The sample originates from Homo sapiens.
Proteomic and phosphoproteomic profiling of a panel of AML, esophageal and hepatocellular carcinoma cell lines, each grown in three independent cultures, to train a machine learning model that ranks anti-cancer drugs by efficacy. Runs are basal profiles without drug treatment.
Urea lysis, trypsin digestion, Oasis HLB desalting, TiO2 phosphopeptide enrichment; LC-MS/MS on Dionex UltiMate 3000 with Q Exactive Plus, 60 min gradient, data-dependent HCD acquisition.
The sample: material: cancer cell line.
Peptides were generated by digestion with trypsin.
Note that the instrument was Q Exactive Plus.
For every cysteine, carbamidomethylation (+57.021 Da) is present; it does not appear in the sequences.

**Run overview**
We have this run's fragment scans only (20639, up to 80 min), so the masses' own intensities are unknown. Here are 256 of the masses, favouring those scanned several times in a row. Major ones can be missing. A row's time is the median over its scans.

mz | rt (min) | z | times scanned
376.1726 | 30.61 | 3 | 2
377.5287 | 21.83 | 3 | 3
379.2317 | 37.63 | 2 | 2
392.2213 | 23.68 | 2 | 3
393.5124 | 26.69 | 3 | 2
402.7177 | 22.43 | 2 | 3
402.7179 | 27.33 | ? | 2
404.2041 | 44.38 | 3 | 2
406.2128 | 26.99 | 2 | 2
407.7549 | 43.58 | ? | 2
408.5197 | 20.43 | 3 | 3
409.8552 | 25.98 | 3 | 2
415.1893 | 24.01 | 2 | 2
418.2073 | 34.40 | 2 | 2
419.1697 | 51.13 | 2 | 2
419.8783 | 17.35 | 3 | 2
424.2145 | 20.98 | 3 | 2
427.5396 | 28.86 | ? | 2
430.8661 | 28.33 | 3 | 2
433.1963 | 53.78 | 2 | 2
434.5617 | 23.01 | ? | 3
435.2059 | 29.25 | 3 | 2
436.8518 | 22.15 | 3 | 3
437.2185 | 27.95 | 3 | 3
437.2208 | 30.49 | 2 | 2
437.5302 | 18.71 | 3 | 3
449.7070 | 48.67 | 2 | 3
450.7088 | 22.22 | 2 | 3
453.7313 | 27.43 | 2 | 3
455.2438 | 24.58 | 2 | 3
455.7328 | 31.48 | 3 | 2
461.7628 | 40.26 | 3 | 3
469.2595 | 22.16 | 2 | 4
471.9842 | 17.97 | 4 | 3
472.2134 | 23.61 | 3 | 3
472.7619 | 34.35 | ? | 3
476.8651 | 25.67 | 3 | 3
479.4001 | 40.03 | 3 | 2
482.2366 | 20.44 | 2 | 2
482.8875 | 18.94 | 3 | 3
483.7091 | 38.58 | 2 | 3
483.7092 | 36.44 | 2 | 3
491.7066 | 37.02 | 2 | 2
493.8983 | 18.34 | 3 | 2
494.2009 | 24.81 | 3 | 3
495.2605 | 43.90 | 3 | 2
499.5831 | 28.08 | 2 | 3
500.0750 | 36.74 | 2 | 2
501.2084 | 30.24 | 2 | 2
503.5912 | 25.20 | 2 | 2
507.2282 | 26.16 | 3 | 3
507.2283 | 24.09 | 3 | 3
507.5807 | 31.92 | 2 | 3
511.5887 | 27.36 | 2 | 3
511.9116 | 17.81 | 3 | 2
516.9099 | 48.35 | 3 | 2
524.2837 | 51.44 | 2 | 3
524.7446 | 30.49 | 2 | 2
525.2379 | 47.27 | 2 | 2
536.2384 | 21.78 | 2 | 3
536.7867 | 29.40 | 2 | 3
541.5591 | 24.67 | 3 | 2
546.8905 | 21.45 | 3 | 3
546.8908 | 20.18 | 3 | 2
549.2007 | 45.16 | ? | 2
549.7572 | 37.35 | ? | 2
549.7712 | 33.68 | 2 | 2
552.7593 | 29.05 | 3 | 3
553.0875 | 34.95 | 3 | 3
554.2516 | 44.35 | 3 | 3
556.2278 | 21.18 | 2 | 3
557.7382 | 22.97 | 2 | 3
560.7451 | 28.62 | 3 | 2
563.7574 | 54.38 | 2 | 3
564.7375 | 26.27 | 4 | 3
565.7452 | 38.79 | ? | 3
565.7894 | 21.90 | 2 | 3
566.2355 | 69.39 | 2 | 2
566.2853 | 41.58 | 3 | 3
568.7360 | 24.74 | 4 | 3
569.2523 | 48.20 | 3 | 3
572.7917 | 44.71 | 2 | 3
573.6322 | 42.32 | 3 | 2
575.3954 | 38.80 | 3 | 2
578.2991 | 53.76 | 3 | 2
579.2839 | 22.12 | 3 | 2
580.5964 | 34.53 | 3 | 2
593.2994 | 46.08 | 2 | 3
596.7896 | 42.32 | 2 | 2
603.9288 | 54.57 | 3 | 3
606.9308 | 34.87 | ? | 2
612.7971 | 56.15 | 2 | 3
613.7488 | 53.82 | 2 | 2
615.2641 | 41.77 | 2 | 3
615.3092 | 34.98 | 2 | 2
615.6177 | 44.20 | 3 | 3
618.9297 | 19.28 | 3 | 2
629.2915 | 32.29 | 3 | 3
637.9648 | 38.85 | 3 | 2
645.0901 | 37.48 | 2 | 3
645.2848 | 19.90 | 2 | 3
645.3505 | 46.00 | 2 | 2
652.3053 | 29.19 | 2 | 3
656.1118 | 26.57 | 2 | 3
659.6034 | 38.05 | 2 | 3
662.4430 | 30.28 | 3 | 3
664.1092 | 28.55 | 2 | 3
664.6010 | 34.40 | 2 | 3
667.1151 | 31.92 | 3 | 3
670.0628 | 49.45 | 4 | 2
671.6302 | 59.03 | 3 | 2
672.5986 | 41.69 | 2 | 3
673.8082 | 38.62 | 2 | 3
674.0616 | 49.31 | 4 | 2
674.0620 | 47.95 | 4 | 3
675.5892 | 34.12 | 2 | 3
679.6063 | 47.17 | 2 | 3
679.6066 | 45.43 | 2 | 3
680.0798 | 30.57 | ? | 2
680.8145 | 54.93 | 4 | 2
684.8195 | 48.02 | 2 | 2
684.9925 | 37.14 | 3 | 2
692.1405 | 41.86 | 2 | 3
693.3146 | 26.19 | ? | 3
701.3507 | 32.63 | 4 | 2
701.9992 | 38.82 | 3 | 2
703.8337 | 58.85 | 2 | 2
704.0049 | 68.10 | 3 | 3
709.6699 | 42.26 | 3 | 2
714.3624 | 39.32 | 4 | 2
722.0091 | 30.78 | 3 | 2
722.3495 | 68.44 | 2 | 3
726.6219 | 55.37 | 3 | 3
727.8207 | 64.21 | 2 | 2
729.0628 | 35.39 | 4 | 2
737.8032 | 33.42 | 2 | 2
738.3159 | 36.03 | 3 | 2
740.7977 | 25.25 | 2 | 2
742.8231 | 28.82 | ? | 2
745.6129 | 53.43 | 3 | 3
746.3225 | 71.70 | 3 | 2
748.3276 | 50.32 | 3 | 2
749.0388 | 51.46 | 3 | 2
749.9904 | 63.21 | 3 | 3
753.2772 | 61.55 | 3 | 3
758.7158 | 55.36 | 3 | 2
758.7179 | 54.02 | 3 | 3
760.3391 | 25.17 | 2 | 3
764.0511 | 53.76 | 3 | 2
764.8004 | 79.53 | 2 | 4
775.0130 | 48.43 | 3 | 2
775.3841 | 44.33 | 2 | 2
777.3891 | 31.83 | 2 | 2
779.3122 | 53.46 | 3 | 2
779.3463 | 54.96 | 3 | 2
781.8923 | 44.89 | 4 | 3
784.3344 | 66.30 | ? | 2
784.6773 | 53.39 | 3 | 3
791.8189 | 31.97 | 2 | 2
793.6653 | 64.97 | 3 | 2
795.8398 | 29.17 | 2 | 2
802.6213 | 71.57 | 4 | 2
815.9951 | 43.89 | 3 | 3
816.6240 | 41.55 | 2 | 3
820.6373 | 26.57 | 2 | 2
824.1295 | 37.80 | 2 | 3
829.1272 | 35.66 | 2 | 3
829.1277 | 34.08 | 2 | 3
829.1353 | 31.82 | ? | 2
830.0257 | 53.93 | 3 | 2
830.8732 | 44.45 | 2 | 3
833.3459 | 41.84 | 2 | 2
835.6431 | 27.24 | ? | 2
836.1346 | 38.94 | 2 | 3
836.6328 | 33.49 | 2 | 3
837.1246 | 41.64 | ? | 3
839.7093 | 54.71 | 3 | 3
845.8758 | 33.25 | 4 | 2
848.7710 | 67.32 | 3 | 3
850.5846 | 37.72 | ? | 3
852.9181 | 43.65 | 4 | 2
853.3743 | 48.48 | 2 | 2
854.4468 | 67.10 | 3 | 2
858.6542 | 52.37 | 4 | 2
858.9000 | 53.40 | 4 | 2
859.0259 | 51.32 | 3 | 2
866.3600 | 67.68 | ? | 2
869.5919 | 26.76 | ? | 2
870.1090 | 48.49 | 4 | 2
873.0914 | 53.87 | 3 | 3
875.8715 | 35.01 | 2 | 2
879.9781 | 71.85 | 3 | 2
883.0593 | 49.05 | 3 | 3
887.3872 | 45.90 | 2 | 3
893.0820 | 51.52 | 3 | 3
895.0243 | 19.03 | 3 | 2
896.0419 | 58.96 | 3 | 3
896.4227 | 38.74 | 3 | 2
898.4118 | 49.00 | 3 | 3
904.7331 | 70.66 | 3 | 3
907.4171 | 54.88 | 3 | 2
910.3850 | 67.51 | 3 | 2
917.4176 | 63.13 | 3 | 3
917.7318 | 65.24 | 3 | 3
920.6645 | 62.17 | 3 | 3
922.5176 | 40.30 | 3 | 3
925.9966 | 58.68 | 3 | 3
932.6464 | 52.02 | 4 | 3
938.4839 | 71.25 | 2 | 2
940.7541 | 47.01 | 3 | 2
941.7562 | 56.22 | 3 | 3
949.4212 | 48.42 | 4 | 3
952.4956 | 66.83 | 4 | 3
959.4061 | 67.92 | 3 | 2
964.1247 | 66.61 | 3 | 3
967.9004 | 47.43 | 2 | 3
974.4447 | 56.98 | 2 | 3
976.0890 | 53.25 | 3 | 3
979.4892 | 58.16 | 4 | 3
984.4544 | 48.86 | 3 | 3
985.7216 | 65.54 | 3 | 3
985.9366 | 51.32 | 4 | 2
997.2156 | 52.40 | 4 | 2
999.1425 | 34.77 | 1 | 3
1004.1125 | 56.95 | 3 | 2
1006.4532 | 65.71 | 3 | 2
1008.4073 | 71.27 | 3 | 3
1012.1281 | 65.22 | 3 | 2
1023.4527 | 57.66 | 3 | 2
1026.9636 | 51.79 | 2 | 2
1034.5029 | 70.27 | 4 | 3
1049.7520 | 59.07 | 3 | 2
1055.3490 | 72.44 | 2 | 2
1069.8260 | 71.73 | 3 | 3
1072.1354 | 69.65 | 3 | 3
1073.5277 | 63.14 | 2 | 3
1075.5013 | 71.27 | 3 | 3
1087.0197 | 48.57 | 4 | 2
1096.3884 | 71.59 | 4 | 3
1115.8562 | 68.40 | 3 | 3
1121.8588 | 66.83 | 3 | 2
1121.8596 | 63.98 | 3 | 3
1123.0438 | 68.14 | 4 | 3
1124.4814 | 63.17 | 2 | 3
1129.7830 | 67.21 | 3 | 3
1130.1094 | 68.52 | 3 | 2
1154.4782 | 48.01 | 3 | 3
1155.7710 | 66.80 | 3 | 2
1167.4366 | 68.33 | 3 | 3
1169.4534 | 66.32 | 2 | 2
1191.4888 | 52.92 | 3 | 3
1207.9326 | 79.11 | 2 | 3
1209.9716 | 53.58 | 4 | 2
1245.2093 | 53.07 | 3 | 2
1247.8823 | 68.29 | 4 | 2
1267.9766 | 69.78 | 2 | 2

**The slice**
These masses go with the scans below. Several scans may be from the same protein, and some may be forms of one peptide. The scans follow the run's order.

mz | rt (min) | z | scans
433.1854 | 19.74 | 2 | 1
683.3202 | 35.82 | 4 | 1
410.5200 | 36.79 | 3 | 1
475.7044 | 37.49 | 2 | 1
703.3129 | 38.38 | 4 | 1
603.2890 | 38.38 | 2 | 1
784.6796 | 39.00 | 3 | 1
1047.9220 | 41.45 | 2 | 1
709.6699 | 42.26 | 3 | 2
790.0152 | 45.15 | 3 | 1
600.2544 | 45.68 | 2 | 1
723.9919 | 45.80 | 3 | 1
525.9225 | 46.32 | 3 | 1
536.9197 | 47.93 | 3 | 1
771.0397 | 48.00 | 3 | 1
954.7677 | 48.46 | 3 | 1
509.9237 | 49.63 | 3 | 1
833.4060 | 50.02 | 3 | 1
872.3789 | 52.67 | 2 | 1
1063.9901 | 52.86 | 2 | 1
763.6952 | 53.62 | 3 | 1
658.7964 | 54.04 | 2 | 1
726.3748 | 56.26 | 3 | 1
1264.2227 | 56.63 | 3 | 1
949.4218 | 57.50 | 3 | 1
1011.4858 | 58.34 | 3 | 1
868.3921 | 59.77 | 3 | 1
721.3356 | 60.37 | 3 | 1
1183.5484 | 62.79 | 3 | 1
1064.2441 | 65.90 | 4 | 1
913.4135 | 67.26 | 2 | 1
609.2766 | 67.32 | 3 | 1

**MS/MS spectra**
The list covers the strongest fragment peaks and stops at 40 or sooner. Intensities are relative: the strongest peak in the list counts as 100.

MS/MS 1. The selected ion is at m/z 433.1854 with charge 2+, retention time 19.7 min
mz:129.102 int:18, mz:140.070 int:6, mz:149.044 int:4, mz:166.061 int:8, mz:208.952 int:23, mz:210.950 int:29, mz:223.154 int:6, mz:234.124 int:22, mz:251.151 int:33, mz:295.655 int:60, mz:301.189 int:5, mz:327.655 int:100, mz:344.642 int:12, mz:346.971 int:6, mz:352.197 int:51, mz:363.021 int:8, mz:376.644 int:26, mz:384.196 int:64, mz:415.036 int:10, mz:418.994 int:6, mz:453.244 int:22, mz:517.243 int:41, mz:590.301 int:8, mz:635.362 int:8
Top hit: IHM[+15.9949]S[+79.9663]GPK - near certain, 98%
Marked peaks:
* 327.655 = y6-H3PO4++
* 384.196 = parent-H3PO4++
* 517.243 = y5-H3PO4
* 251.151 = b2
* 376.644 = y6++
* 129.102 = y1-H2O
* 344.642 = y6-CH4SO++
* 223.154 = a2
* 301.189 = y3

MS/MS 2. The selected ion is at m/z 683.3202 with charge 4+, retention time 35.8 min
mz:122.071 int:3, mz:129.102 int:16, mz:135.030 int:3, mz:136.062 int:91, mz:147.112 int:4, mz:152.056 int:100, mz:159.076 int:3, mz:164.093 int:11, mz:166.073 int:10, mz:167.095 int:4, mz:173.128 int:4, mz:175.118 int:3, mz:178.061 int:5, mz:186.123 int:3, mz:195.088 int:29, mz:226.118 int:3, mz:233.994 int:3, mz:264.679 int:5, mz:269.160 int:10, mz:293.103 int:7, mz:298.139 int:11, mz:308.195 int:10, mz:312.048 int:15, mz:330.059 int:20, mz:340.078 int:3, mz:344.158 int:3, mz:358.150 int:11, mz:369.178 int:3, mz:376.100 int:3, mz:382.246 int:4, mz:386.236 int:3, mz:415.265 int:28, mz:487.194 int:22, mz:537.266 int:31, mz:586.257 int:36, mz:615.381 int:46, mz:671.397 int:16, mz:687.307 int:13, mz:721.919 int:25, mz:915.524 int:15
Top hit: GHYEVTGSDDETGKLQGSGVSLAS[+79.9663]KK - very likely, 90%; else GHYEVTGSDDETGKLQGSGVS[+79.9663]LASKK - long shot, 10%
Marked peaks (best match):
* 615.381 = y6-H3PO4
* 586.257 = b5
* 195.088 = b2
* 415.265 = y4-H3PO4
* 721.919 = y15-H3PO4++
* 487.194 = b4
* 129.102 = y1-H2O
* 671.397 = y14-H3PO4++
* 915.524 = y10-H3PO4
* 687.307 = b6
* 358.150 = b3
* 308.195 = y6-H3PO4++
* 264.679 = y5-H3PO4++
* 147.112 = y1
* 167.095 = a2
* 386.236 = y8-H3PO4++
* 159.076 = int(TG)
* 344.158 = b6++
* 186.123 = int(GK)

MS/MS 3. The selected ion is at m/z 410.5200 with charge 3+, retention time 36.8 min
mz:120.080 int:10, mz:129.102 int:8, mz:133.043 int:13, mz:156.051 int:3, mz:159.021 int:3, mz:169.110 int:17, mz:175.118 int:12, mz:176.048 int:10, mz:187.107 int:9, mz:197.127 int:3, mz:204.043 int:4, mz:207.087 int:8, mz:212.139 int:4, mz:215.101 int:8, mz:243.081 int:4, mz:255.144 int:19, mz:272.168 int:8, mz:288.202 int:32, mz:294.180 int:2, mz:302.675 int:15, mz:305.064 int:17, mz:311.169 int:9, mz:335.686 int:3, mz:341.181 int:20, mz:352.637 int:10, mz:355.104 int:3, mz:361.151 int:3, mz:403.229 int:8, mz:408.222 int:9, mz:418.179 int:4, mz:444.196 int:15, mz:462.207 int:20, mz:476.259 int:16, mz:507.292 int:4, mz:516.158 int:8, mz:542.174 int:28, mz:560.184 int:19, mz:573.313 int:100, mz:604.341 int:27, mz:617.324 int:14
Top hit: HS[+79.9663]PTGPPGFPR - near certain, 98%
Marked peaks:
* 573.313 = y5
* 542.174 = b5-H2O
* 462.207 = b5-H3PO4
* 560.184 = b5
* 255.144 = y2-NH3
* 305.064 = b2
* 476.259 = y4
* 175.118 = y1
* 120.080 = F immonium
* 272.168 = y2
* 207.087 = b2-H3PO4
* 243.081 = b4-H2O++
* 335.686 = y6++

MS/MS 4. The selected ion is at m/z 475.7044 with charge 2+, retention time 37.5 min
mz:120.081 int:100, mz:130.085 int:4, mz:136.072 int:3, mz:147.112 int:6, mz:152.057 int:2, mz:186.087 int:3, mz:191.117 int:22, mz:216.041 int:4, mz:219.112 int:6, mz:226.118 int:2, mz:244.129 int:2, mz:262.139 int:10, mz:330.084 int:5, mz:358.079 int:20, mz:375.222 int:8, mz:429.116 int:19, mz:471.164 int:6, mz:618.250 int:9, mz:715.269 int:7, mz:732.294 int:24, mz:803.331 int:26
Top hit: FANY[+79.9663]IDK - near certain, 99%
Marked peaks:
* 120.081 = F immonium
* 803.331 = y6
* 732.294 = y5
* 191.117 = a2
* 358.079 = int(NY[+79.9663])
* 429.116 = int(ANY[+79.9663])
* 262.139 = y2
* 618.250 = y4
* 375.222 = y3
* 715.269 = y5-NH3
* 219.112 = b2
* 147.112 = y1
* 471.164 = int(NY[+79.9663]I)
* 330.084 = int(NY[+79.9663]-CO)
* 216.041 = Y(ph) immonium
* 130.085 = y1-NH3
* 186.087 = int(AN)
* 244.129 = y2-H2O

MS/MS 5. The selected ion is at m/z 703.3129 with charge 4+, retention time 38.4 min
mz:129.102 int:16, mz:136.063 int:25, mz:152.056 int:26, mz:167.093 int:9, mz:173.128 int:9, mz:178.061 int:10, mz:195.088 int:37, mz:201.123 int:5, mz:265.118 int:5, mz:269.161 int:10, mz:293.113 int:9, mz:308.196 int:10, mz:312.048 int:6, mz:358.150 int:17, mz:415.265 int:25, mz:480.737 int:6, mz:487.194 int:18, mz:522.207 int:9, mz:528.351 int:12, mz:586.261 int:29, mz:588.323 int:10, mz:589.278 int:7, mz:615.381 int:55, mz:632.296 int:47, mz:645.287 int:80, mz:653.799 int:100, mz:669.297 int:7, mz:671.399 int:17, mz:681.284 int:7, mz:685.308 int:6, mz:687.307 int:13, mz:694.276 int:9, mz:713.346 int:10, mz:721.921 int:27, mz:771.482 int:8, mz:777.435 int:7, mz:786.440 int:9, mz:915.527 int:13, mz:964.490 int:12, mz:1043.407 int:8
Compared with scan 2, this peptide measures about 79.97 Da heavier. The peaks in common include scan 2's b2, b3, b4, b5 and b6.
Top hit: GHYEVTGS[+79.9663]DDETGKLQGSGVSLAS[+79.9663]KK - very likely, 90%
Marked peaks:
* 615.381 = y6-H3PO4
* 195.088 = b2
* 586.261 = b5
* 721.921 = y15-H3PO4++
* 415.265 = y4-H3PO4
* 487.194 = b4
* 671.399 = y14-H3PO4++
* 358.150 = b3
* 129.102 = y1-H2O
* 915.527 = y10-H3PO4
* 687.307 = b6
* 528.351 = y5-H3PO4
* 308.196 = y6-H3PO4++
* 786.440 = y16-H3PO4++
* 167.093 = a2
* 522.207 = b10-H3PO4++
* 293.113 = int(YE)
* 173.128 = int(VT-CO)
* 771.482 = y8-H3PO4
* 1043.407 = b10-H3PO4
* 669.297 = b6-H2O
* 265.118 = int(YE-CO)
* 201.123 = int(VT)

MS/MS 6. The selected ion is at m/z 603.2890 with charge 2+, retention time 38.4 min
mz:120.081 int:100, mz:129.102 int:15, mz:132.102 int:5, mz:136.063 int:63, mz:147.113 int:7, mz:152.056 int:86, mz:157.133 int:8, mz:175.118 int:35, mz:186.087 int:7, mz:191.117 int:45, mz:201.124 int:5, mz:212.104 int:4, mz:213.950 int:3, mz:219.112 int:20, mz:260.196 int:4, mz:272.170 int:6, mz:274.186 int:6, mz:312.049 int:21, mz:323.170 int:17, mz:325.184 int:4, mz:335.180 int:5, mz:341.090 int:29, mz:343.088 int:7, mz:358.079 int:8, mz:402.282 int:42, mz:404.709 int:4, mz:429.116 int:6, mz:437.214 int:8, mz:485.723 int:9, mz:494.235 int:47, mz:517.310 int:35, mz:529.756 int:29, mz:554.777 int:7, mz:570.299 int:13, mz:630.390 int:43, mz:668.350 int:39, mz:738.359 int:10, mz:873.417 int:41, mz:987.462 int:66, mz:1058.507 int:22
Relative to scan 4, this peptide measures about 255.17 Da heavier. Shared peaks include scan 4's b2. Moved by the same mass: scan 4's y1 to 402.282 (y3 here), y2 to 517.310 (y4 here), y3 to 630.390 (y5 here), y4 to 873.417 (y6 here), y5 to 987.462 (y7 here).
Top hit: FANY[+79.9663]IDKVR - near certain, 99%
Marked peaks:
* 120.081 = F immonium
* 987.462 = y7
* 494.235 = y7++
* 191.117 = a2
* 630.390 = y5
* 402.282 = y3
* 873.417 = y6
* 175.118 = y1
* 517.310 = y4
* 529.756 = y8++
* 1058.507 = y8
* 219.112 = b2
* 485.723 = y7-NH3++
* 358.079 = int(NY[+79.9663])
* 437.214 = y6++
* 186.087 = int(AN)
* 274.186 = y2
* 429.116 = int(ANY[+79.9663])

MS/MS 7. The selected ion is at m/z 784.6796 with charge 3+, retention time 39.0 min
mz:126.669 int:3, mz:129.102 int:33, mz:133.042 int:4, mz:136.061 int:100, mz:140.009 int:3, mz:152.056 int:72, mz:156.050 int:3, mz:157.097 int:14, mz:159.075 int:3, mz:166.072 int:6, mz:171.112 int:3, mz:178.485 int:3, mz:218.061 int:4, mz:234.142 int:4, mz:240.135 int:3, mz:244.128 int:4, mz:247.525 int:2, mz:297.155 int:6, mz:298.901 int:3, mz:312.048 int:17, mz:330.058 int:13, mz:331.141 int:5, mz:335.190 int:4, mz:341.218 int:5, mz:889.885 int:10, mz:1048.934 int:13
Top hit: VGVGTCGIADKPM[+15.9949]TQY[+79.9663]QDTSK - toss-up, 60%; else VGVGTCGIADKPM[+15.9949]T[+79.9663]QYQDTSK - long shot, 25%
Marked peaks (best match):
* 129.102 = a2
* 157.097 = b2
* 1048.934 = y18++
* 889.885 = y15++
* 331.141 = int(CGI)
* 133.042 = C(cam) immonium
* 335.190 = y3
* 234.142 = y2

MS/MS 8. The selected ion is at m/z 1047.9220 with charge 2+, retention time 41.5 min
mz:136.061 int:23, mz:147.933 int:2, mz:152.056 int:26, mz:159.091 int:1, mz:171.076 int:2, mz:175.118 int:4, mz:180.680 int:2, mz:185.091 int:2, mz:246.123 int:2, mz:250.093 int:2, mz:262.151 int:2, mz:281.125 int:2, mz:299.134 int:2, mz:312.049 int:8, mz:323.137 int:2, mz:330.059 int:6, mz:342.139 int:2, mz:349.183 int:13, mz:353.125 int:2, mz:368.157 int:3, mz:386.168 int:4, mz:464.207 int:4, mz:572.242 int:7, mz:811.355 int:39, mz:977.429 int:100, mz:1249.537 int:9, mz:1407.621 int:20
Top hit: GGTTSWGTSGQPS[+79.9663]PSYDSSR - very likely, 90%
Marked peaks:
* 977.429 = y9-H3PO4
* 811.355 = y7
* 1407.621 = y14-H3PO4
* 349.183 = y3
* 1249.537 = y12-H3PO4
* 572.242 = b6-H2O
* 464.207 = y4
* 386.168 = b5-H2O
* 175.118 = y1
* 185.091 = int(PS)
* 262.151 = y2
* 299.134 = b4-H2O
* 159.091 = W immonium

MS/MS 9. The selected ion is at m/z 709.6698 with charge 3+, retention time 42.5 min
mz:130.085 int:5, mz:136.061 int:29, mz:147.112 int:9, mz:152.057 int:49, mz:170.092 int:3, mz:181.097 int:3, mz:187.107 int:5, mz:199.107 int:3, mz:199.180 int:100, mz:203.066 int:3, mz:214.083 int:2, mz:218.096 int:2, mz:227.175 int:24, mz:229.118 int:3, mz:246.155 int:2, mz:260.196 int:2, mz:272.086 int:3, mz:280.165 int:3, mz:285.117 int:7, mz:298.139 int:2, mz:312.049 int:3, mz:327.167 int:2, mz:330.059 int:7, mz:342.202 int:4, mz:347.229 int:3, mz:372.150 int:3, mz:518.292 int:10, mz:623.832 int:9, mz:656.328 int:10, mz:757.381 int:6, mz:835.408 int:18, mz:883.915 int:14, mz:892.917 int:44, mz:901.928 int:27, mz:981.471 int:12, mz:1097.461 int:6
Top hit: LIDSSGSASVLTHS[+79.9663]SSGNSLK - long shot, 30%; else LIDSSGSASVLTHSS[+79.9663]SGNSLK - long shot, 25%; else LIDSSGSASVLTHSSS[+79.9663]GNSLK - long shot, 20%; else LIDSSGSASVLT[+79.9663]HSSSGNSLK - long shot, 10%
Marked peaks (best match):
* 199.180 = a2
* 901.928 = y19-H3PO4++
* 227.175 = b2
* 518.292 = y5
* 147.112 = y1
* 757.381 = y16-H3PO4++
* 1097.461 = y10
* 130.085 = y1-NH3
* 187.107 = int(SV)
* 342.202 = b3
* 203.066 = int(DS)
* 347.229 = y3
* 229.118 = int(ID)
* 260.196 = y2

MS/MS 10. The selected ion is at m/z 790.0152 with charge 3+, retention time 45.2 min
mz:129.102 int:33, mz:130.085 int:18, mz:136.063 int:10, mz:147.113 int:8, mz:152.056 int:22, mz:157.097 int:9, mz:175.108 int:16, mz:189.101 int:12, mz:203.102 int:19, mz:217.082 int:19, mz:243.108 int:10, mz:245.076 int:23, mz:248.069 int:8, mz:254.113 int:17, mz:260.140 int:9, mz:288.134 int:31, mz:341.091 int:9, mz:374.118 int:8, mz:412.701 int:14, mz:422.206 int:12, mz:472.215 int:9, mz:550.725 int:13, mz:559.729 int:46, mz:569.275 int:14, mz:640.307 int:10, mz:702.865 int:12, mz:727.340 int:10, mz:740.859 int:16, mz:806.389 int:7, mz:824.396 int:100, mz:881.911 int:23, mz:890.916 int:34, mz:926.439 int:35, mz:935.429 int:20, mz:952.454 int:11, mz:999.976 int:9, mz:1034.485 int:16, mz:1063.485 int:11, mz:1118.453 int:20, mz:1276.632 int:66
Top hit: TTS[+79.9663]FAESCKPVQQPSAFGSMK - near certain, 98%
Marked peaks:
* 824.396 = y8
* 1276.632 = y12
* 926.439 = y17++
* 890.916 = y16++
* 129.102 = y1-H2O
* 881.911 = y16-H2O++
* 935.429 = y9-NH3
* 203.102 = b2
* 217.082 = int(ES)
* 130.085 = y1-NH3
* 1034.485 = y19-H3PO4++
* 175.108 = a2
* 412.701 = y8++
* 569.275 = y5
* 702.865 = y13++
* 422.206 = y4
* 952.454 = y9
* 1063.485 = y10-NH3
* 727.340 = y7
* 640.307 = y6
* 999.976 = y18++
* 260.140 = y2-H2O
* 147.113 = y1
* 248.069 = int(SC)
* 806.389 = y8-H2O

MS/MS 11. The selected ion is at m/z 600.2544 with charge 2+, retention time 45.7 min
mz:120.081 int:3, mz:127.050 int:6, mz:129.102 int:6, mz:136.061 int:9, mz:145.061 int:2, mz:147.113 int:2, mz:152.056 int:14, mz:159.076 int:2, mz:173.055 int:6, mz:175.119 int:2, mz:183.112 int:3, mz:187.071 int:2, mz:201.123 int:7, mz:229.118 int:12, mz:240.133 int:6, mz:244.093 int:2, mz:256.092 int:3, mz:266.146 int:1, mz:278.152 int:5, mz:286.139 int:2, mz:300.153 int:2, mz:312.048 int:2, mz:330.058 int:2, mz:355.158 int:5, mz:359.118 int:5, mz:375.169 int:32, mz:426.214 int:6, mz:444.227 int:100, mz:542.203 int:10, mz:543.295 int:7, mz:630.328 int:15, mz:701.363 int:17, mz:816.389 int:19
Top hit: GDLDASVPS[+79.9663]MK - near certain, 99%
Marked peaks:
* 444.227 = y4-H3PO4
* 816.389 = y8-H3PO4
* 701.363 = y7-H3PO4
* 630.328 = y6-H3PO4
* 229.118 = int(DL)
* 542.203 = y4
* 201.123 = int(DL-CO)
* 543.295 = y5-H3PO4
* 129.102 = y1-H2O
* 173.055 = b2
* 278.152 = y2
* 159.076 = int(AS)
* 286.139 = b3
* 300.153 = int(LDA)
* 145.061 = a2
* 187.071 = int(DA)
* 147.113 = y1

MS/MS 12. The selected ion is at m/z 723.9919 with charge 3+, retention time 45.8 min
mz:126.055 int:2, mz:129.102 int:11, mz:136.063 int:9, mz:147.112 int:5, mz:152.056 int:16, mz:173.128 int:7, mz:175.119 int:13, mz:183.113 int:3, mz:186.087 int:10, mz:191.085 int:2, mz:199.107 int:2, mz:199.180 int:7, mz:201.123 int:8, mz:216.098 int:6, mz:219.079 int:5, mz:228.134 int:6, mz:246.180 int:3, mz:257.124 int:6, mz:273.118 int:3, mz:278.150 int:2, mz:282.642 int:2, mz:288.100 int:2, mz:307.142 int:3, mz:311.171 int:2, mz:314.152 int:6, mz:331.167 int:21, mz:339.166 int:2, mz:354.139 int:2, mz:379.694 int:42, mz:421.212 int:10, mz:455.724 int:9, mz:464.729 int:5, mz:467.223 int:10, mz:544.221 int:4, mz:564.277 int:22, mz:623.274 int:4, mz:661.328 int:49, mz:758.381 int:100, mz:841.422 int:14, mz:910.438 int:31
Top hit: LSMSQGAVANANST[+79.9663]PPPYER - very likely, 85%
Marked peaks:
* 758.381 = y6
* 661.328 = y5
* 379.694 = y6++
* 564.277 = y4
* 331.167 = y5++
* 841.422 = y7-H3PO4
* 175.119 = y1
* 421.212 = y7-H3PO4++
* 186.087 = int(QG)
* 467.223 = y3
* 201.123 = b2
* 173.128 = a2
* 257.124 = int(QGA)
* 314.152 = b3-H2O
* 228.134 = int(GAV)
* 216.098 = int(SQ)
* 219.079 = int(SM)
* 464.729 = y8-H3PO4++
* 183.113 = b2-H2O
* 273.118 = int(SQG)
* 282.642 = y4++
* 191.085 = int(SM-CO)

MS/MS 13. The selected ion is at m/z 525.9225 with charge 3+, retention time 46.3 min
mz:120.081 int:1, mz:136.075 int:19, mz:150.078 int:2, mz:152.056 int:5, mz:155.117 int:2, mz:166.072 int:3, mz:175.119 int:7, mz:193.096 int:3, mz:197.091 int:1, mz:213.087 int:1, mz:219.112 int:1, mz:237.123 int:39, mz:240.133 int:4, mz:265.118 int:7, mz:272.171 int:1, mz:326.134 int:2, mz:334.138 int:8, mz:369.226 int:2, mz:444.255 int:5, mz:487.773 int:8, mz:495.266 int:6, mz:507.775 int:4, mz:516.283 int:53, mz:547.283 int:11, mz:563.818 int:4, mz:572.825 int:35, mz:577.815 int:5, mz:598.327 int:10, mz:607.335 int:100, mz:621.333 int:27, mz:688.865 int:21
Top hit: TYS[+79.9663]LGSALRPSTSR - near certain, 99%
Marked peaks:
* 607.335 = y12-H3PO4++
* 516.283 = y10++
* 237.123 = a2
* 572.825 = y11++
* 688.865 = y13-H3PO4++
* 136.075 = Y immonium
* 547.283 = y5
* 487.773 = y9++
* 334.138 = b3-H3PO4
* 175.119 = y1
* 265.118 = b2
* 444.255 = y8++
* 563.818 = y11-H2O++

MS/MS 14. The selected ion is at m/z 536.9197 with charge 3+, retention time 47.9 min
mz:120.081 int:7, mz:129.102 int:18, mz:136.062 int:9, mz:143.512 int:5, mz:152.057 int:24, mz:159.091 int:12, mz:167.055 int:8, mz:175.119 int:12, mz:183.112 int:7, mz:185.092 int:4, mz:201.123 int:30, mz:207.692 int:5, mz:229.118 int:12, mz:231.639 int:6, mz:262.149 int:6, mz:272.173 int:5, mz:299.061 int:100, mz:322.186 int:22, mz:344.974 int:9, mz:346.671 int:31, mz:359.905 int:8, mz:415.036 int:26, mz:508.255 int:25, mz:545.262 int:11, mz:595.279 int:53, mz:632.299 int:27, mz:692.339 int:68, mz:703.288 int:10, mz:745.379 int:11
Top hit: YFKPS[+79.9663]LTPSGEFR - likely, 65%; else YFKPSLT[+79.9663]PSGEFR - long shot, 20%; else Y[+79.9663]FKPSLTPSGEFR - long shot, 10%
Marked peaks (best match):
* 692.339 = y6
* 595.279 = y5
* 346.671 = y6++
* 508.255 = y4
* 322.186 = y2
* 175.119 = y1
* 703.288 = b5
* 120.081 = F immonium

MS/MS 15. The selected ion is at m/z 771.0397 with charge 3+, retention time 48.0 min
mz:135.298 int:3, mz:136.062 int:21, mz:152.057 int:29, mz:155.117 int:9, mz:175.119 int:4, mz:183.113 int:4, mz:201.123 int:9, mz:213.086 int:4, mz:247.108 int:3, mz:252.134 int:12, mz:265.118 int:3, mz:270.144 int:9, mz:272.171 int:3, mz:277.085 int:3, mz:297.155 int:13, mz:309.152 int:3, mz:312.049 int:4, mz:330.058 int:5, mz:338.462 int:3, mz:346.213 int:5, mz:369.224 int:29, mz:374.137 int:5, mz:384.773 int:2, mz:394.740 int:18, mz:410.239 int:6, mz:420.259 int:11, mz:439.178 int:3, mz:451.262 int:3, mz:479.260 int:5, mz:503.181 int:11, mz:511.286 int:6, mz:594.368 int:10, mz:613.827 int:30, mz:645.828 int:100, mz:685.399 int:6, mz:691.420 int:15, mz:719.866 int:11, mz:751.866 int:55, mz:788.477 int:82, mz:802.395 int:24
Top hit: LSS[+79.9663]LNLTPDPEM[+15.9949]EPPPKPPR - likely, 70%; else LS[+79.9663]SLNLTPDPEM[+15.9949]EPPPKPPR - long shot, 15%; else LSSLNLT[+79.9663]PDPEM[+15.9949]EPPPKPPR - long shot, 15%
Marked peaks (best match):
* 645.828 = y11++
* 788.477 = y7
* 751.866 = y13++
* 613.827 = y11-CH4SO++
* 369.224 = y3
* 802.395 = y14++
* 394.740 = y7++
* 691.420 = y6
* 503.181 = int(PEM[+15.9949]E)
* 719.866 = y13-CH4SO++
* 420.259 = int(PPPK)
* 594.368 = y5
* 270.144 = b3-H3PO4
* 201.123 = b2
* 346.213 = y6++
* 374.137 = int(PEM[+15.9949])
* 213.086 = int(PD)
* 183.113 = b2-H2O
* 175.119 = y1
* 439.178 = int(PDPE)
* 272.171 = y2
* 277.085 = int(EM[+15.9949])

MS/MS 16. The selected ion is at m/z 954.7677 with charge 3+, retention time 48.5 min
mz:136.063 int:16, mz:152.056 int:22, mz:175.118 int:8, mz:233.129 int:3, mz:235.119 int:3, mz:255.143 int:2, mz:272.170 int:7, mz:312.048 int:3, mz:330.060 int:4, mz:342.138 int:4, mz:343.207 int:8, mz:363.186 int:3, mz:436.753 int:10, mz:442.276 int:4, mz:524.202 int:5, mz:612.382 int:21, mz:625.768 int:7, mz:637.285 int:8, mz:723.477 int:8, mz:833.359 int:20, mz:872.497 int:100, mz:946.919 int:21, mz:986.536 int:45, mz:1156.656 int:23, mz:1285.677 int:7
Top hit: TGS[+79.9663]GGPGNHPHGPDASAEGLNPYGLVAPR - toss-up, 60%; else T[+79.9663]GSGGPGNHPHGPDASAEGLNPYGLVAPR - long shot, 25%; else TGSGGPGNHPHGPDAS[+79.9663]AEGLNPYGLVAPR - long shot, 5%
Marked peaks (best match):
* 872.497 = y8
* 986.536 = y9
* 1156.656 = y11
* 946.919 = b21-H3PO4++
* 612.382 = y6
* 833.359 = b19-H3PO4++
* 436.753 = y8++
* 175.118 = y1
* 343.207 = y3
* 625.768 = b14-H3PO4++
* 272.170 = y2
* 1285.677 = y12
* 442.276 = y4
* 342.138 = b5-H3PO4
* 235.119 = int(HP)
* 255.143 = y2-NH3

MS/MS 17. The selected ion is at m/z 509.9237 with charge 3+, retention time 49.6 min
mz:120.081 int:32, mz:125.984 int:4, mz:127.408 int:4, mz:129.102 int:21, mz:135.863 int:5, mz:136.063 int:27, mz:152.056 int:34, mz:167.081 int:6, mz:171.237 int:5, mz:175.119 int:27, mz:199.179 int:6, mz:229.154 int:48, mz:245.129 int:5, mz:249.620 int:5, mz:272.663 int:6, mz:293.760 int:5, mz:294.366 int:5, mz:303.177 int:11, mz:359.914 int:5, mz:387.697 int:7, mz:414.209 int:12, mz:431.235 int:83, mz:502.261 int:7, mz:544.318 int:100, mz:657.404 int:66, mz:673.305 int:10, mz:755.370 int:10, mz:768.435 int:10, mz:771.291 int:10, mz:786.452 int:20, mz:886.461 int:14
Top hit: TKST[+79.9663]PFELIQQR - toss-up, 50%; else TKS[+79.9663]TPFELIQQR - long shot, 25%; else T[+79.9663]KSTPFELIQQR - long shot, 20%
Marked peaks (best match):
* 544.318 = y4
* 431.235 = y3
* 657.404 = y5
* 120.081 = F immonium
* 175.119 = y1
* 786.452 = y6
* 886.461 = b8-H3PO4
* 414.209 = y3-NH3
* 303.177 = y2
* 768.435 = y6-H2O
* 272.663 = y4++
* 245.129 = int(PF)

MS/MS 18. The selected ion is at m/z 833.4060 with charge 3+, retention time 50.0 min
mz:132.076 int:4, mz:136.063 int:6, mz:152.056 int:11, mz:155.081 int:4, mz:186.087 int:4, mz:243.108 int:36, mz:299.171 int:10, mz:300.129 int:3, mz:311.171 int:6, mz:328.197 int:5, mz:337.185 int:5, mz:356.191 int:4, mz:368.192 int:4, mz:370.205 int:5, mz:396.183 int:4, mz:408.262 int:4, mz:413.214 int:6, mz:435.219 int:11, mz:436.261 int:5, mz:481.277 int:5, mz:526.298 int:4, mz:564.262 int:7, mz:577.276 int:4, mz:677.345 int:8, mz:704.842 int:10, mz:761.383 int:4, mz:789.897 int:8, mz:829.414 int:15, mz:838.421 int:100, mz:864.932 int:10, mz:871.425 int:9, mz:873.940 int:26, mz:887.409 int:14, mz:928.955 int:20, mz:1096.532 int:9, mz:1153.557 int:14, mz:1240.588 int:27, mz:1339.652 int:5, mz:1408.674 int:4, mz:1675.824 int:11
Top hit: GGQIGLQAPGLS[+79.9663]VSGPQGHLESGSGK - near certain, 99%
Marked peaks:
* 838.421 = y18-H3PO4++
* 243.108 = b3
* 1240.588 = y13
* 873.940 = y19-H3PO4++
* 1153.557 = y12
* 887.409 = y18++
* 435.219 = y5
* 1675.824 = y18-H3PO4
* 704.842 = y15-H3PO4++
* 299.171 = int(GQI)
* 871.425 = y9
* 1096.532 = y11
* 789.897 = y17-H3PO4++
* 677.345 = y7
* 564.262 = y6
* 413.214 = b5
* 328.197 = a4
* 370.205 = int(GLQA)
* 1339.652 = y14
* 761.383 = y16-H3PO4++
* 155.081 = int(PG)
* 186.087 = int(GQ)
* 396.183 = b5-NH3
* 356.191 = b4
* 526.298 = b6
* 1408.674 = y15-H3PO4

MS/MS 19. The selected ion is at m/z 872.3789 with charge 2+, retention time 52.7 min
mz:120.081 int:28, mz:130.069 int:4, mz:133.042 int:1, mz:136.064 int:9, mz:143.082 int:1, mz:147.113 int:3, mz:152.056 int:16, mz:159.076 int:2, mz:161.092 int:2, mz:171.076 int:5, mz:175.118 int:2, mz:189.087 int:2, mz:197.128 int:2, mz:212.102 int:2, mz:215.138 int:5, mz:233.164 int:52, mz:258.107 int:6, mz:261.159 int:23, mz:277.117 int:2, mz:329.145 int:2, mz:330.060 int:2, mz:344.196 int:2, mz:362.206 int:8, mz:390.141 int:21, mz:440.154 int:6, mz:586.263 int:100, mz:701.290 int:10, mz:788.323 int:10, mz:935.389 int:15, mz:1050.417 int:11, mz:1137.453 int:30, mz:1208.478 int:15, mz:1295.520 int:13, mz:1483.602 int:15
Top hit: FITSSASDFSDPVY[+79.9663]K - near certain, 99%
Marked peaks:
* 586.263 = y4
* 233.164 = a2
* 1137.453 = y9
* 120.081 = F immonium
* 261.159 = b2
* 390.141 = y2
* 935.389 = y7
* 1208.478 = y10
* 1483.602 = y13
* 1295.520 = y11
* 1050.417 = y8
* 788.323 = y6
* 701.290 = y5
* 362.206 = b3
* 440.154 = int(PVY[+79.9663])
* 171.076 = int(TS-H2O)
* 215.138 = int(IT)
* 147.113 = y1
* 189.087 = int(TS)
* 161.092 = int(TS-CO)
* 344.196 = b3-H2O
* 197.128 = int(PV)
* 159.076 = int(SA)

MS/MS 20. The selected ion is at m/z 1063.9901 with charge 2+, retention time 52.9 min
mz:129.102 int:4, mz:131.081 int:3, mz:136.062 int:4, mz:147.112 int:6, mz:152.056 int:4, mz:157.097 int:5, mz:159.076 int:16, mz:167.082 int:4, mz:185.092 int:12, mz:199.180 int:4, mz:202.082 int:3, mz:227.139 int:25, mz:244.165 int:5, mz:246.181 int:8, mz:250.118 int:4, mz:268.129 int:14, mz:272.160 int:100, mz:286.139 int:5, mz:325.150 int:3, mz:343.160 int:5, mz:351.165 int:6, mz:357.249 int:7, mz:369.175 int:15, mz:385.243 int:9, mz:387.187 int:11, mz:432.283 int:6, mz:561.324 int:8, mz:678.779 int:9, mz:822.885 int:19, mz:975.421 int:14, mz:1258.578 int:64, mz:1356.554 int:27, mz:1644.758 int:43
Top hit: SAIIPSTTPSVDS[+79.9663]DDESVVK - very likely, 85%; else SAIIPSTTPS[+79.9663]VDSDDESVVK - long shot, 5%
Marked peaks (best match):
* 272.160 = b3
* 1258.578 = y12-H3PO4
* 1644.758 = y16-H3PO4
* 1356.554 = y12
* 822.885 = y16-H3PO4++
* 159.076 = b2
* 975.421 = y9-H3PO4
* 268.129 = int(PST-H2O)
* 185.092 = int(PS)
* 387.187 = int(PSTT)
* 678.779 = y12++
* 385.243 = b4
* 246.181 = y2
* 561.324 = y5
* 357.249 = a4
* 147.112 = y1
* 432.283 = y4
* 157.097 = int(PS-CO)
* 244.165 = a3
* 286.139 = int(PST)
* 129.102 = y1-H2O
* 167.082 = int(PS-H2O)
* 131.081 = a2

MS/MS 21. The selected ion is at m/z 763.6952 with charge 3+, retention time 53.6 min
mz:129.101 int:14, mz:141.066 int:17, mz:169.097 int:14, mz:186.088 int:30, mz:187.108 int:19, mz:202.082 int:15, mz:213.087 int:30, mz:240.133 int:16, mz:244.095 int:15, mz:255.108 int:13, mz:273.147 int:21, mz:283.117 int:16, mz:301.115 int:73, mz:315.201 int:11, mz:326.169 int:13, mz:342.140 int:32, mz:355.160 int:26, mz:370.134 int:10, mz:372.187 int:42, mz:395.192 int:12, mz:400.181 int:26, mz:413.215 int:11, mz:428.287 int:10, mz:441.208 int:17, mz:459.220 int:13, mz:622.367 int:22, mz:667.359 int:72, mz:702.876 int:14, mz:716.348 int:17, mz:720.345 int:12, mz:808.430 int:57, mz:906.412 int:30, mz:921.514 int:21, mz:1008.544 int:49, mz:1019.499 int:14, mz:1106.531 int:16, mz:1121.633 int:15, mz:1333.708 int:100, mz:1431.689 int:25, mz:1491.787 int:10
Top hit: GGADVSGGVSAPDISLGEGHLS[+79.9663]VK - near certain, 99%
Marked peaks:
* 1333.708 = y13-H3PO4
* 301.115 = b4
* 667.359 = y13-H3PO4++
* 808.430 = y8-H3PO4
* 1008.544 = y10-H3PO4
* 372.187 = a5
* 186.088 = b3
* 213.087 = int(PD)
* 906.412 = y8
* 400.181 = b5
* 1431.689 = y13
* 622.367 = y6-H3PO4
* 921.514 = y9-H3PO4
* 187.108 = int(VS)
* 716.348 = y13++
* 1106.531 = y10
* 1121.633 = y11-H3PO4
* 244.095 = int(GAD)
* 202.082 = int(SGG)
* 702.876 = y14-H3PO4++
* 129.101 = y1-H2O
* 1019.499 = y9
* 169.097 = int(AP)
* 326.169 = int(PDI)
* 720.345 = y6
* 315.201 = y3-H3PO4
* 1491.787 = y15-H3PO4
* 428.287 = y4-H3PO4

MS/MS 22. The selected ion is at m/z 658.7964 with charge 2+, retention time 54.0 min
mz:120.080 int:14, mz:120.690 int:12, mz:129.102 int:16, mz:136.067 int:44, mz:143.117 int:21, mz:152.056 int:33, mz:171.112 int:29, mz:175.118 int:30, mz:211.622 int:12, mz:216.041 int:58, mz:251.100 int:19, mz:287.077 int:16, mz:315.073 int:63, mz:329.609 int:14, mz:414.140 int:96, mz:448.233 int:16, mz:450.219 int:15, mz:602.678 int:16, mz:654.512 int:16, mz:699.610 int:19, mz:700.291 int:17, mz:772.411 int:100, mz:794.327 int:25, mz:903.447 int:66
Top hit: VAY[+79.9663]MNPIAMAR - near certain, 98%
Marked peaks:
* 772.411 = y7
* 414.140 = b3
* 903.447 = y8
* 315.073 = int(AY[+79.9663])
* 216.041 = Y(ph) immonium
* 175.118 = y1
* 171.112 = b2
* 143.117 = a2
* 287.077 = int(AY[+79.9663]-CO)
* 448.233 = y4

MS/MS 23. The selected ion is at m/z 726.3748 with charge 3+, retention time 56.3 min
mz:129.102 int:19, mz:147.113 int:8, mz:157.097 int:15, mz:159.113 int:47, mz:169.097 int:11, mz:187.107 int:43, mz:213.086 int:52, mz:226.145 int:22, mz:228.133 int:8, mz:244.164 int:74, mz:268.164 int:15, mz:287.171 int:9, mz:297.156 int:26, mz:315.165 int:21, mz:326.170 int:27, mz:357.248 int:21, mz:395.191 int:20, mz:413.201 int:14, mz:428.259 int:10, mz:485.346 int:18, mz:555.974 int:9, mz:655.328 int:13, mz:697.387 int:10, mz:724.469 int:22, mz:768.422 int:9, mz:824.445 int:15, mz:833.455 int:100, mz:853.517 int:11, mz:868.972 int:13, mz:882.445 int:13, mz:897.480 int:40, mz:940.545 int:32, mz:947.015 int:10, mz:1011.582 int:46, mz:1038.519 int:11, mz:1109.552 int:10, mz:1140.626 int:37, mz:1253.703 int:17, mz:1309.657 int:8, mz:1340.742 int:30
Top hit: VSVGAPDLSLEASEGS[+79.9663]IKLPK - very likely, 95%; else VSVGAPDLSLEAS[+79.9663]EGSIKLPK - long shot, 5%
Marked peaks (best match):
* 833.455 = y16-H3PO4++
* 244.164 = y2
* 213.086 = int(PD)
* 159.113 = a2
* 1011.582 = y10-H3PO4
* 187.107 = b2
* 897.480 = y18-H3PO4++
* 1140.626 = y11-H3PO4
* 940.545 = y9-H3PO4
* 1340.742 = y13-H3PO4
* 326.170 = int(PDL)
* 724.469 = y7-H3PO4
* 357.248 = y3
* 315.165 = int(SVGA)
* 129.102 = y1-H2O
* 485.346 = y4
* 1253.703 = y12-H3PO4
* 268.164 = b3-H2O
* 157.097 = int(VG)
* 413.201 = int(PDLS)
* 655.328 = int(PDLSLE)
* 882.445 = y16++
* 868.972 = y17-H3PO4++
* 853.517 = y8-H3PO4
* 1038.519 = y9
* 169.097 = b2-H2O
* 1109.552 = y10
* 947.015 = y19-H3PO4++
* 147.113 = y1
* 228.133 = int(VGA)

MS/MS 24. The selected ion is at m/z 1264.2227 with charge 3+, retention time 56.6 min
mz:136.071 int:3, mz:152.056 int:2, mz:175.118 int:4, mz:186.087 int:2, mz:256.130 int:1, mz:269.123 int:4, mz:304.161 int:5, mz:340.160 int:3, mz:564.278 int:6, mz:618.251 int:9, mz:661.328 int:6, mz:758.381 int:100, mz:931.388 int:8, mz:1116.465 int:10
Top hit: GQPGNAYDGAGQPSAAYLSM[+15.9949]SQGAVANANST[+79.9663]PPPYER - long shot, 35%; else GQPGNAYDGAGQPSAAYLSM[+15.9949]SQGAVANANS[+79.9663]TPPPYER - long shot, 25%; else GQPGNAYDGAGQPSAAY[+79.9663]LSM[+15.9949]SQGAVANANSTPPPYER - long shot, 10%; else GQPGNAYDGAGQPSAAYLSM[+15.9949]S[+79.9663]QGAVANANSTPPPYER - long shot, 10%
Marked peaks (best match):
* 758.381 = y6
* 1116.465 = b12
* 618.251 = int(PGNAYD)
* 931.388 = b10
* 661.328 = y5
* 564.278 = y4
* 304.161 = y2
* 269.123 = int(PGN)
* 175.118 = y1
* 340.160 = b4
* 186.087 = b2
* 256.130 = int(PSA)

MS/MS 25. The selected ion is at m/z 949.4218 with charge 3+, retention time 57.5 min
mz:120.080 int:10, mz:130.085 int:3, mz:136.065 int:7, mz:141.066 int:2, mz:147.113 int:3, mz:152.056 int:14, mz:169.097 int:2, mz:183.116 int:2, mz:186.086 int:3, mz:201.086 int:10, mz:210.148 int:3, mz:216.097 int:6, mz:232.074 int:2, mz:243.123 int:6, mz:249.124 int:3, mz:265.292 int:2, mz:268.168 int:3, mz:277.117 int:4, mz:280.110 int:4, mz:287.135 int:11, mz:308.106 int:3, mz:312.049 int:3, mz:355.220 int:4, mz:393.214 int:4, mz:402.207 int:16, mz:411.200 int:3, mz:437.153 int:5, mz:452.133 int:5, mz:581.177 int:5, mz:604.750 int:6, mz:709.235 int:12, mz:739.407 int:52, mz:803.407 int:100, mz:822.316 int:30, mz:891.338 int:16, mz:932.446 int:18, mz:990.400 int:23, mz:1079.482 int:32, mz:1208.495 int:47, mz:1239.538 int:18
Top hit: AY[+79.9663]HEQLSVAEITNACFEPANQM[+15.9949]VK - very likely, 90%
Marked peaks:
* 803.407 = y7
* 739.407 = y7-CH4SO
* 1208.495 = b10
* 822.316 = b6
* 990.400 = b8-H2O
* 932.446 = y8
* 1239.538 = y10
* 891.338 = b7-H2O
* 402.207 = y7++
* 709.235 = b5
* 287.135 = int(TNA)
* 201.086 = int(AE)
* 120.080 = F immonium
* 604.750 = b10++
* 216.097 = int(TN)
* 581.177 = b4
* 452.133 = b3
* 277.117 = int(FE)
* 280.110 = int(CF-CO)
* 393.214 = y3
* 411.200 = int(PANQ)
* 186.086 = int(NA)
* 249.124 = int(FE-CO)
* 130.085 = y1-NH3
* 308.106 = int(CF)
* 147.113 = y1
* 232.074 = int(AC)
* 169.097 = int(PA)

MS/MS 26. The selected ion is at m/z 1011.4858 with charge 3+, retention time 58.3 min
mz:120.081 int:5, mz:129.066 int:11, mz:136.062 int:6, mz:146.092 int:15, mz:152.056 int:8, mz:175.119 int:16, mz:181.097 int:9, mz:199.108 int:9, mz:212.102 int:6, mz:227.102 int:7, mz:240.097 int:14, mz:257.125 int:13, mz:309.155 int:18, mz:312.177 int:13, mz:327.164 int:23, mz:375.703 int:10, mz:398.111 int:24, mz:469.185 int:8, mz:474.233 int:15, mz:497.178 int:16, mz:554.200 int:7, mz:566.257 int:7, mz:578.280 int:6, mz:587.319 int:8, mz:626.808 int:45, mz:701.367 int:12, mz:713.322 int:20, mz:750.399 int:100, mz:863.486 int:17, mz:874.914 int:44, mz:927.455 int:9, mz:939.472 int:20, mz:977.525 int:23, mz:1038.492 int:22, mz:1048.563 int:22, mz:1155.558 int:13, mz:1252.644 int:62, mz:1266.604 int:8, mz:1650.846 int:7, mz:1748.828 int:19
Top hit: QQPTQFINPETPGY[+79.9663]VGFANLPNQVHR - very likely, 90%
Marked peaks:
* 750.399 = y6
* 1252.644 = y11
* 874.914 = y15++
* 398.111 = int(PGY[+79.9663])
* 977.525 = y8
* 327.164 = int(QPT)
* 1048.563 = y9
* 1038.492 = y18++
* 713.322 = b6-NH3
* 939.472 = b8-H2O
* 1748.828 = y15
* 309.155 = int(QPT-H2O)
* 863.486 = y7
* 175.119 = y1
* 497.178 = int(PGY[+79.9663]V)
* 474.233 = int(PTQF)
* 240.097 = b2-NH3
* 312.177 = y2
* 257.125 = b2
* 375.703 = y6++
* 199.108 = int(PT)
* 181.097 = int(PT-H2O)
* 587.319 = int(PTQFI)
* 1266.604 = b11-H2O
* 554.200 = int(PGY[+79.9663]VG)
* 227.102 = int(PE)
* 566.257 = b5-NH3
* 212.102 = int(NP)
* 120.081 = F immonium

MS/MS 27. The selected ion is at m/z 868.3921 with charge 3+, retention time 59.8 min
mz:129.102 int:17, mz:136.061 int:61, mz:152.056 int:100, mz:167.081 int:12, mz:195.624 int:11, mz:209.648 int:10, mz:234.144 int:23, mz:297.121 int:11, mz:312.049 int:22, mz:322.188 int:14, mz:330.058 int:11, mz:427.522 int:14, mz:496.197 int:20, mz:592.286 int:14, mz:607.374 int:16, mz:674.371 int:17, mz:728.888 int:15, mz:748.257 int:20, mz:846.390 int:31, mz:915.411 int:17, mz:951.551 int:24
Top hit: SMAHS[+79.9663]PGPVSQAS[+79.9663]PGTSSAVLFLSK - likely, 65%; else S[+79.9663]MAHSPGPVSQAS[+79.9663]PGTSSAVLFLSK - long shot, 10%; else SMAHS[+79.9663]PGPVS[+79.9663]QASPGTSSAVLFLSK - long shot, 5%
Marked peaks (best match):
* 846.390 = b9-H3PO4
* 951.551 = y9
* 234.144 = y2
* 496.197 = b5-H3PO4
* 748.257 = b7
* 129.102 = y1-H2O
* 607.374 = y5

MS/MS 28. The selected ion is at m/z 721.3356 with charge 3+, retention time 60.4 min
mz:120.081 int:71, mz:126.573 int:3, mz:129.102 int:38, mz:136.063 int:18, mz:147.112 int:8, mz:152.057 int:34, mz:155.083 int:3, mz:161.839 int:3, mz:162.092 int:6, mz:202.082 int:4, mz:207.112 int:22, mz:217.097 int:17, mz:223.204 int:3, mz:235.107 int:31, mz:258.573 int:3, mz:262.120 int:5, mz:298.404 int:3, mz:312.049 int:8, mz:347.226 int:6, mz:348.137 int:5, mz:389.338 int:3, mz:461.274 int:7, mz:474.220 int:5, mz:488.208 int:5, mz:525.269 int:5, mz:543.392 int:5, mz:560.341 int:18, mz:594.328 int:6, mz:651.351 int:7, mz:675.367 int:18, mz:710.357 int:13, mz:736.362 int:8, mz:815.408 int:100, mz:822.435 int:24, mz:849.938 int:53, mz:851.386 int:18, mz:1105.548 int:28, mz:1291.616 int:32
Top hit: FSMPS[+79.9663]LKGEGPEFDVNLSK - near certain, 98%
Marked peaks:
* 120.081 = F immonium
* 849.938 = y16-H3PO4++
* 129.102 = y1-H2O
* 1291.616 = y12
* 235.107 = b2
* 1105.548 = y10
* 822.435 = y7
* 207.112 = a2
* 560.341 = y5
* 675.367 = y6
* 217.097 = b2-H2O
* 710.357 = y13++
* 147.112 = y1
* 461.274 = y4
* 347.226 = y3
* 348.137 = b3-H2O
* 155.083 = int(GP)

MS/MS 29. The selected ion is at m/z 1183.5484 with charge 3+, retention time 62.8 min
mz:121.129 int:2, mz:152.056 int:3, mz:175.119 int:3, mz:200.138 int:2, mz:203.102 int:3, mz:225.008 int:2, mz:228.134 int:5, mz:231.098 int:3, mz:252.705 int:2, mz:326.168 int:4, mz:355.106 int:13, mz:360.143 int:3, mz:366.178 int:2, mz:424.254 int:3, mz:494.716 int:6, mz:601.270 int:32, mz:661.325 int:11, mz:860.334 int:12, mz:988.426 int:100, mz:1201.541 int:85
Top hit: unknown

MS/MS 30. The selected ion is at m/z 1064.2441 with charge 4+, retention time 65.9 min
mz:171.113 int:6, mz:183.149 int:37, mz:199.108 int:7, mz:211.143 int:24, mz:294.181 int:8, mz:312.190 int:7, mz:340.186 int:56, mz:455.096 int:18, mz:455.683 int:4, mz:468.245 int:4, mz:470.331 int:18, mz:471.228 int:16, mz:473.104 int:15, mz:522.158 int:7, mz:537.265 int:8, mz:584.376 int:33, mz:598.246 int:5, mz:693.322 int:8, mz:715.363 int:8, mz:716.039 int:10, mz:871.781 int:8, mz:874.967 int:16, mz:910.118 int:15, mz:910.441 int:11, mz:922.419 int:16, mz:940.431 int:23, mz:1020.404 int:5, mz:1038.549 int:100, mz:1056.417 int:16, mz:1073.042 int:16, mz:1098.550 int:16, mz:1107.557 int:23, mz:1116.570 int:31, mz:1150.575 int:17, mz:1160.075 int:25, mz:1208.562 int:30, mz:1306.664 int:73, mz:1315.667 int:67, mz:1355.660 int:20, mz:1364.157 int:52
Top hit: SSS[+79.9663]PTSSLTQPIEMPTLSSS[+79.9663]PTEERPTVGPGQQDNPLLK - long shot, 30%; else SS[+79.9663]SPTSSLTQPIEMPTLSSS[+79.9663]PTEERPTVGPGQQDNPLLK - long shot, 5%; else S[+79.9663]SSPTSSLTQPIEMPTLSSS[+79.9663]PTEERPTVGPGQQDNPLLK - long shot, 5%
Marked peaks (best match):
* 1038.549 = y19++
* 1315.667 = y25-H3PO4++
* 340.186 = int(PIE)
* 183.149 = int(PI-CO)
* 584.376 = y5
* 1116.570 = y21-H3PO4++
* 1160.075 = y22-H3PO4++
* 211.143 = int(PI)
* 1355.660 = y25-H2O++
* 470.331 = y4
* 471.228 = int(PIEM)
* 1073.042 = y20-H3PO4++
* 874.967 = y16++
* 1056.417 = b10
* 910.118 = y25+++
* 294.181 = int(PTL-H2O)
* 312.190 = int(PTL)
* 522.158 = b5-H2O
* 199.108 = int(PT)
* 171.113 = int(PT-CO)
* 468.245 = int(QPIE)

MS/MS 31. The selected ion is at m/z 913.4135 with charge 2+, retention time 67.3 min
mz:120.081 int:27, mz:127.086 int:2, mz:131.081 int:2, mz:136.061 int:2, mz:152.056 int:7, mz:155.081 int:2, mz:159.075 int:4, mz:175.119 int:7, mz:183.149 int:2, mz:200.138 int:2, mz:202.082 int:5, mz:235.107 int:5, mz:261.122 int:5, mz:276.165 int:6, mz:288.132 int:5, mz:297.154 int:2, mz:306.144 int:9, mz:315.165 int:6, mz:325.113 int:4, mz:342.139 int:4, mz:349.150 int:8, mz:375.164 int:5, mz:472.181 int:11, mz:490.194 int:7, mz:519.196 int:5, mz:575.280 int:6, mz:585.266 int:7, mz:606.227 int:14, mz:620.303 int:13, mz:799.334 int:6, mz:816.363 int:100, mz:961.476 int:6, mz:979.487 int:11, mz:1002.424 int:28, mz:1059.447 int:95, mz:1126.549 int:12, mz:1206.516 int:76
Top hit: SAFSNLFGGEPLSY[+79.9663]TR - near certain, 99%
Marked peaks:
* 816.363 = y6
* 1059.447 = y9
* 1206.516 = y10
* 1002.424 = y8
* 120.081 = F immonium
* 606.227 = y4
* 620.303 = b6
* 306.144 = b3
* 349.150 = int(FSN)
* 490.194 = b5-NH3
* 175.119 = y1
* 276.165 = y2
* 799.334 = y6-NH3
* 315.165 = int(SNL)
* 235.107 = int(FS)
* 375.164 = b4-H2O
* 519.196 = y3
* 202.082 = int(SN)
* 288.132 = b3-H2O
* 159.075 = b2
* 131.081 = a2
* 297.154 = int(SNL-H2O)

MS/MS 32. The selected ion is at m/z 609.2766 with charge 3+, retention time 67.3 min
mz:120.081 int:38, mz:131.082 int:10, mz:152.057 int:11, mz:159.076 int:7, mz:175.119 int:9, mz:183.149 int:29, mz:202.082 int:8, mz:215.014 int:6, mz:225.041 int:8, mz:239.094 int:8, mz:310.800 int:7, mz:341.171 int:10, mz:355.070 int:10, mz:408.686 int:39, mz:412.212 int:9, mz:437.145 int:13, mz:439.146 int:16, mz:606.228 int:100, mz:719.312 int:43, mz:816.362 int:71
Same neutral mass as scan 31, at another charge and at about the same time. Recurring here: scan 31's b2, y1, y4 and y6.
Top hit: SAFSNLFGGEPLSY[+79.9663]TR - very likely, 90%
Marked peaks:
* 606.228 = y4
* 816.362 = y6
* 719.312 = y5
* 408.686 = y6++
* 120.081 = F immonium
* 131.082 = a2
* 175.119 = y1
* 202.082 = int(SN)
* 159.076 = b2

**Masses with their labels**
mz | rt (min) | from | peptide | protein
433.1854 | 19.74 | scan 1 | IHM[+15.9949]S[+79.9663]GPK | AHNAK
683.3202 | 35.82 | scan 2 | GHYEVTGSDDETGKLQGSGVSLAS[+79.9663]KK (site uncertain) | AHNAK
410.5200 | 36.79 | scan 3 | HS[+79.9663]PTGPPGFPR | RBM10 (or a close relative)
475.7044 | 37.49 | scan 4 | FANY[+79.9663]IDK | VIM
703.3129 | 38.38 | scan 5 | GHYEVTGS[+79.9663]DDETGKLQGSGVSLAS[+79.9663]KK | AHNAK
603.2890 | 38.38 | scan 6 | FANY[+79.9663]IDKVR | VIM
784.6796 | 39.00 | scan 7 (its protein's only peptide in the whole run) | VGVGTCGIADKPM[+15.9949]TQY[+79.9663]QDTSK (site uncertain) | SMNDC1 (rests on one peptide)
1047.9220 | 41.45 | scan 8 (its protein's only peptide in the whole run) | GGTTSWGTSGQPS[+79.9663]PSYDSSR | TCF12 (rests on one peptide)
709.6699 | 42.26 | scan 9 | LIDSSGSASVLTHS[+79.9663]SSGNSLK (site uncertain) | OSBPL9
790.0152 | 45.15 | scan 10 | TTS[+79.9663]FAESCKPVQQPSAFGSMK | GSK3B
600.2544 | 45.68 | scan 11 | GDLDASVPS[+79.9663]MK | AHNAK
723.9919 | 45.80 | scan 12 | LSMSQGAVANANST[+79.9663]PPPYER | RBM14
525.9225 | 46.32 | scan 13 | TYS[+79.9663]LGSALRPSTSR | VIM
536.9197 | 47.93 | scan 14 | YFKPS[+79.9663]LTPSGEFR (site uncertain) | NUP153
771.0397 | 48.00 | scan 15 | LSS[+79.9663]LNLTPDPEM[+15.9949]EPPPKPPR (site uncertain) | MICAL1
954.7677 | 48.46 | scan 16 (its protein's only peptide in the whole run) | TGS[+79.9663]GGPGNHPHGPDASAEGLNPYGLVAPR (site uncertain) | FERMT3 (rests on one peptide)
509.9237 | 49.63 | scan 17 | TKST[+79.9663]PFELIQQR (site uncertain) | PTPN22
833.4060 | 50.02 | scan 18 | GGQIGLQAPGLS[+79.9663]VSGPQGHLESGSGK | AHNAK
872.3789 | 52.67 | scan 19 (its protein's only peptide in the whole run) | FITSSASDFSDPVY[+79.9663]K | ERI1 (rests on one peptide)
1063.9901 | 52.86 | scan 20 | SAIIPSTTPSVDS[+79.9663]DDESVVK (site uncertain) | RAB11FIP1
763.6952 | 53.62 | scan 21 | GGADVSGGVSAPDISLGEGHLS[+79.9663]VK | AHNAK
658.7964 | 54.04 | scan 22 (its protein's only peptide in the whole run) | VAY[+79.9663]MNPIAMAR | FAM133A (or a close relative) (rests on one peptide)
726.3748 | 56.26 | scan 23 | VSVGAPDLSLEASEGS[+79.9663]IKLPK (site uncertain) | AHNAK
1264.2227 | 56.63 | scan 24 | GQPGNAYDGAGQPSAAYLSM[+15.9949]SQGAVANANST[+79.9663]PPPYER (only a guess) | RBM14, if the peptide is right
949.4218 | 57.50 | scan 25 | AY[+79.9663]HEQLSVAEITNACFEPANQM[+15.9949]VK | TUBA1B (or a close relative)
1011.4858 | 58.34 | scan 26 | QQPTQFINPETPGY[+79.9663]VGFANLPNQVHR | SEPTIN2
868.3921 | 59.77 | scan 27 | SMAHS[+79.9663]PGPVSQAS[+79.9663]PGTSSAVLFLSK (uncertain) | MICAL1, if the peptide is right
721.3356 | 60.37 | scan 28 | FSMPS[+79.9663]LKGEGPEFDVNLSK | AHNAK
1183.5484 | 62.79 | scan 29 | no label | -
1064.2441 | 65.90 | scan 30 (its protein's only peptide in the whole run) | SSS[+79.9663]PTSSLTQPIEMPTLSSS[+79.9663]PTEERPTVGPGQQDNPLLK (only a guess) | KDM3B, if the peptide is right (rests on one peptide)
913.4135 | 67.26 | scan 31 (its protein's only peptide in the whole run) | SAFSNLFGGEPLSY[+79.9663]TR | TFRC (rests on one peptide)
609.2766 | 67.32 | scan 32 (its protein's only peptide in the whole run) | SAFSNLFGGEPLSY[+79.9663]TR | TFRC (rests on one peptide)

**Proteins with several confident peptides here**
- Scans 1, 2, 5, 11, 18, 21, 23 and 28: 7 peptides of Neuroblast differentiation-associated protein AHNAK (AHNAK, Q09666). These scans cover residues 1006-1024, 5028-5034, 5313-5323, 5385-5405, 5568-5591, 5630-5655 and 5834-5859 of its 5890 residues.
- Scans 4, 6 and 13: 3 peptides of Vimentin (VIM, P08670). These scans cover residues 37-50 and 114-122 of its 466 residues.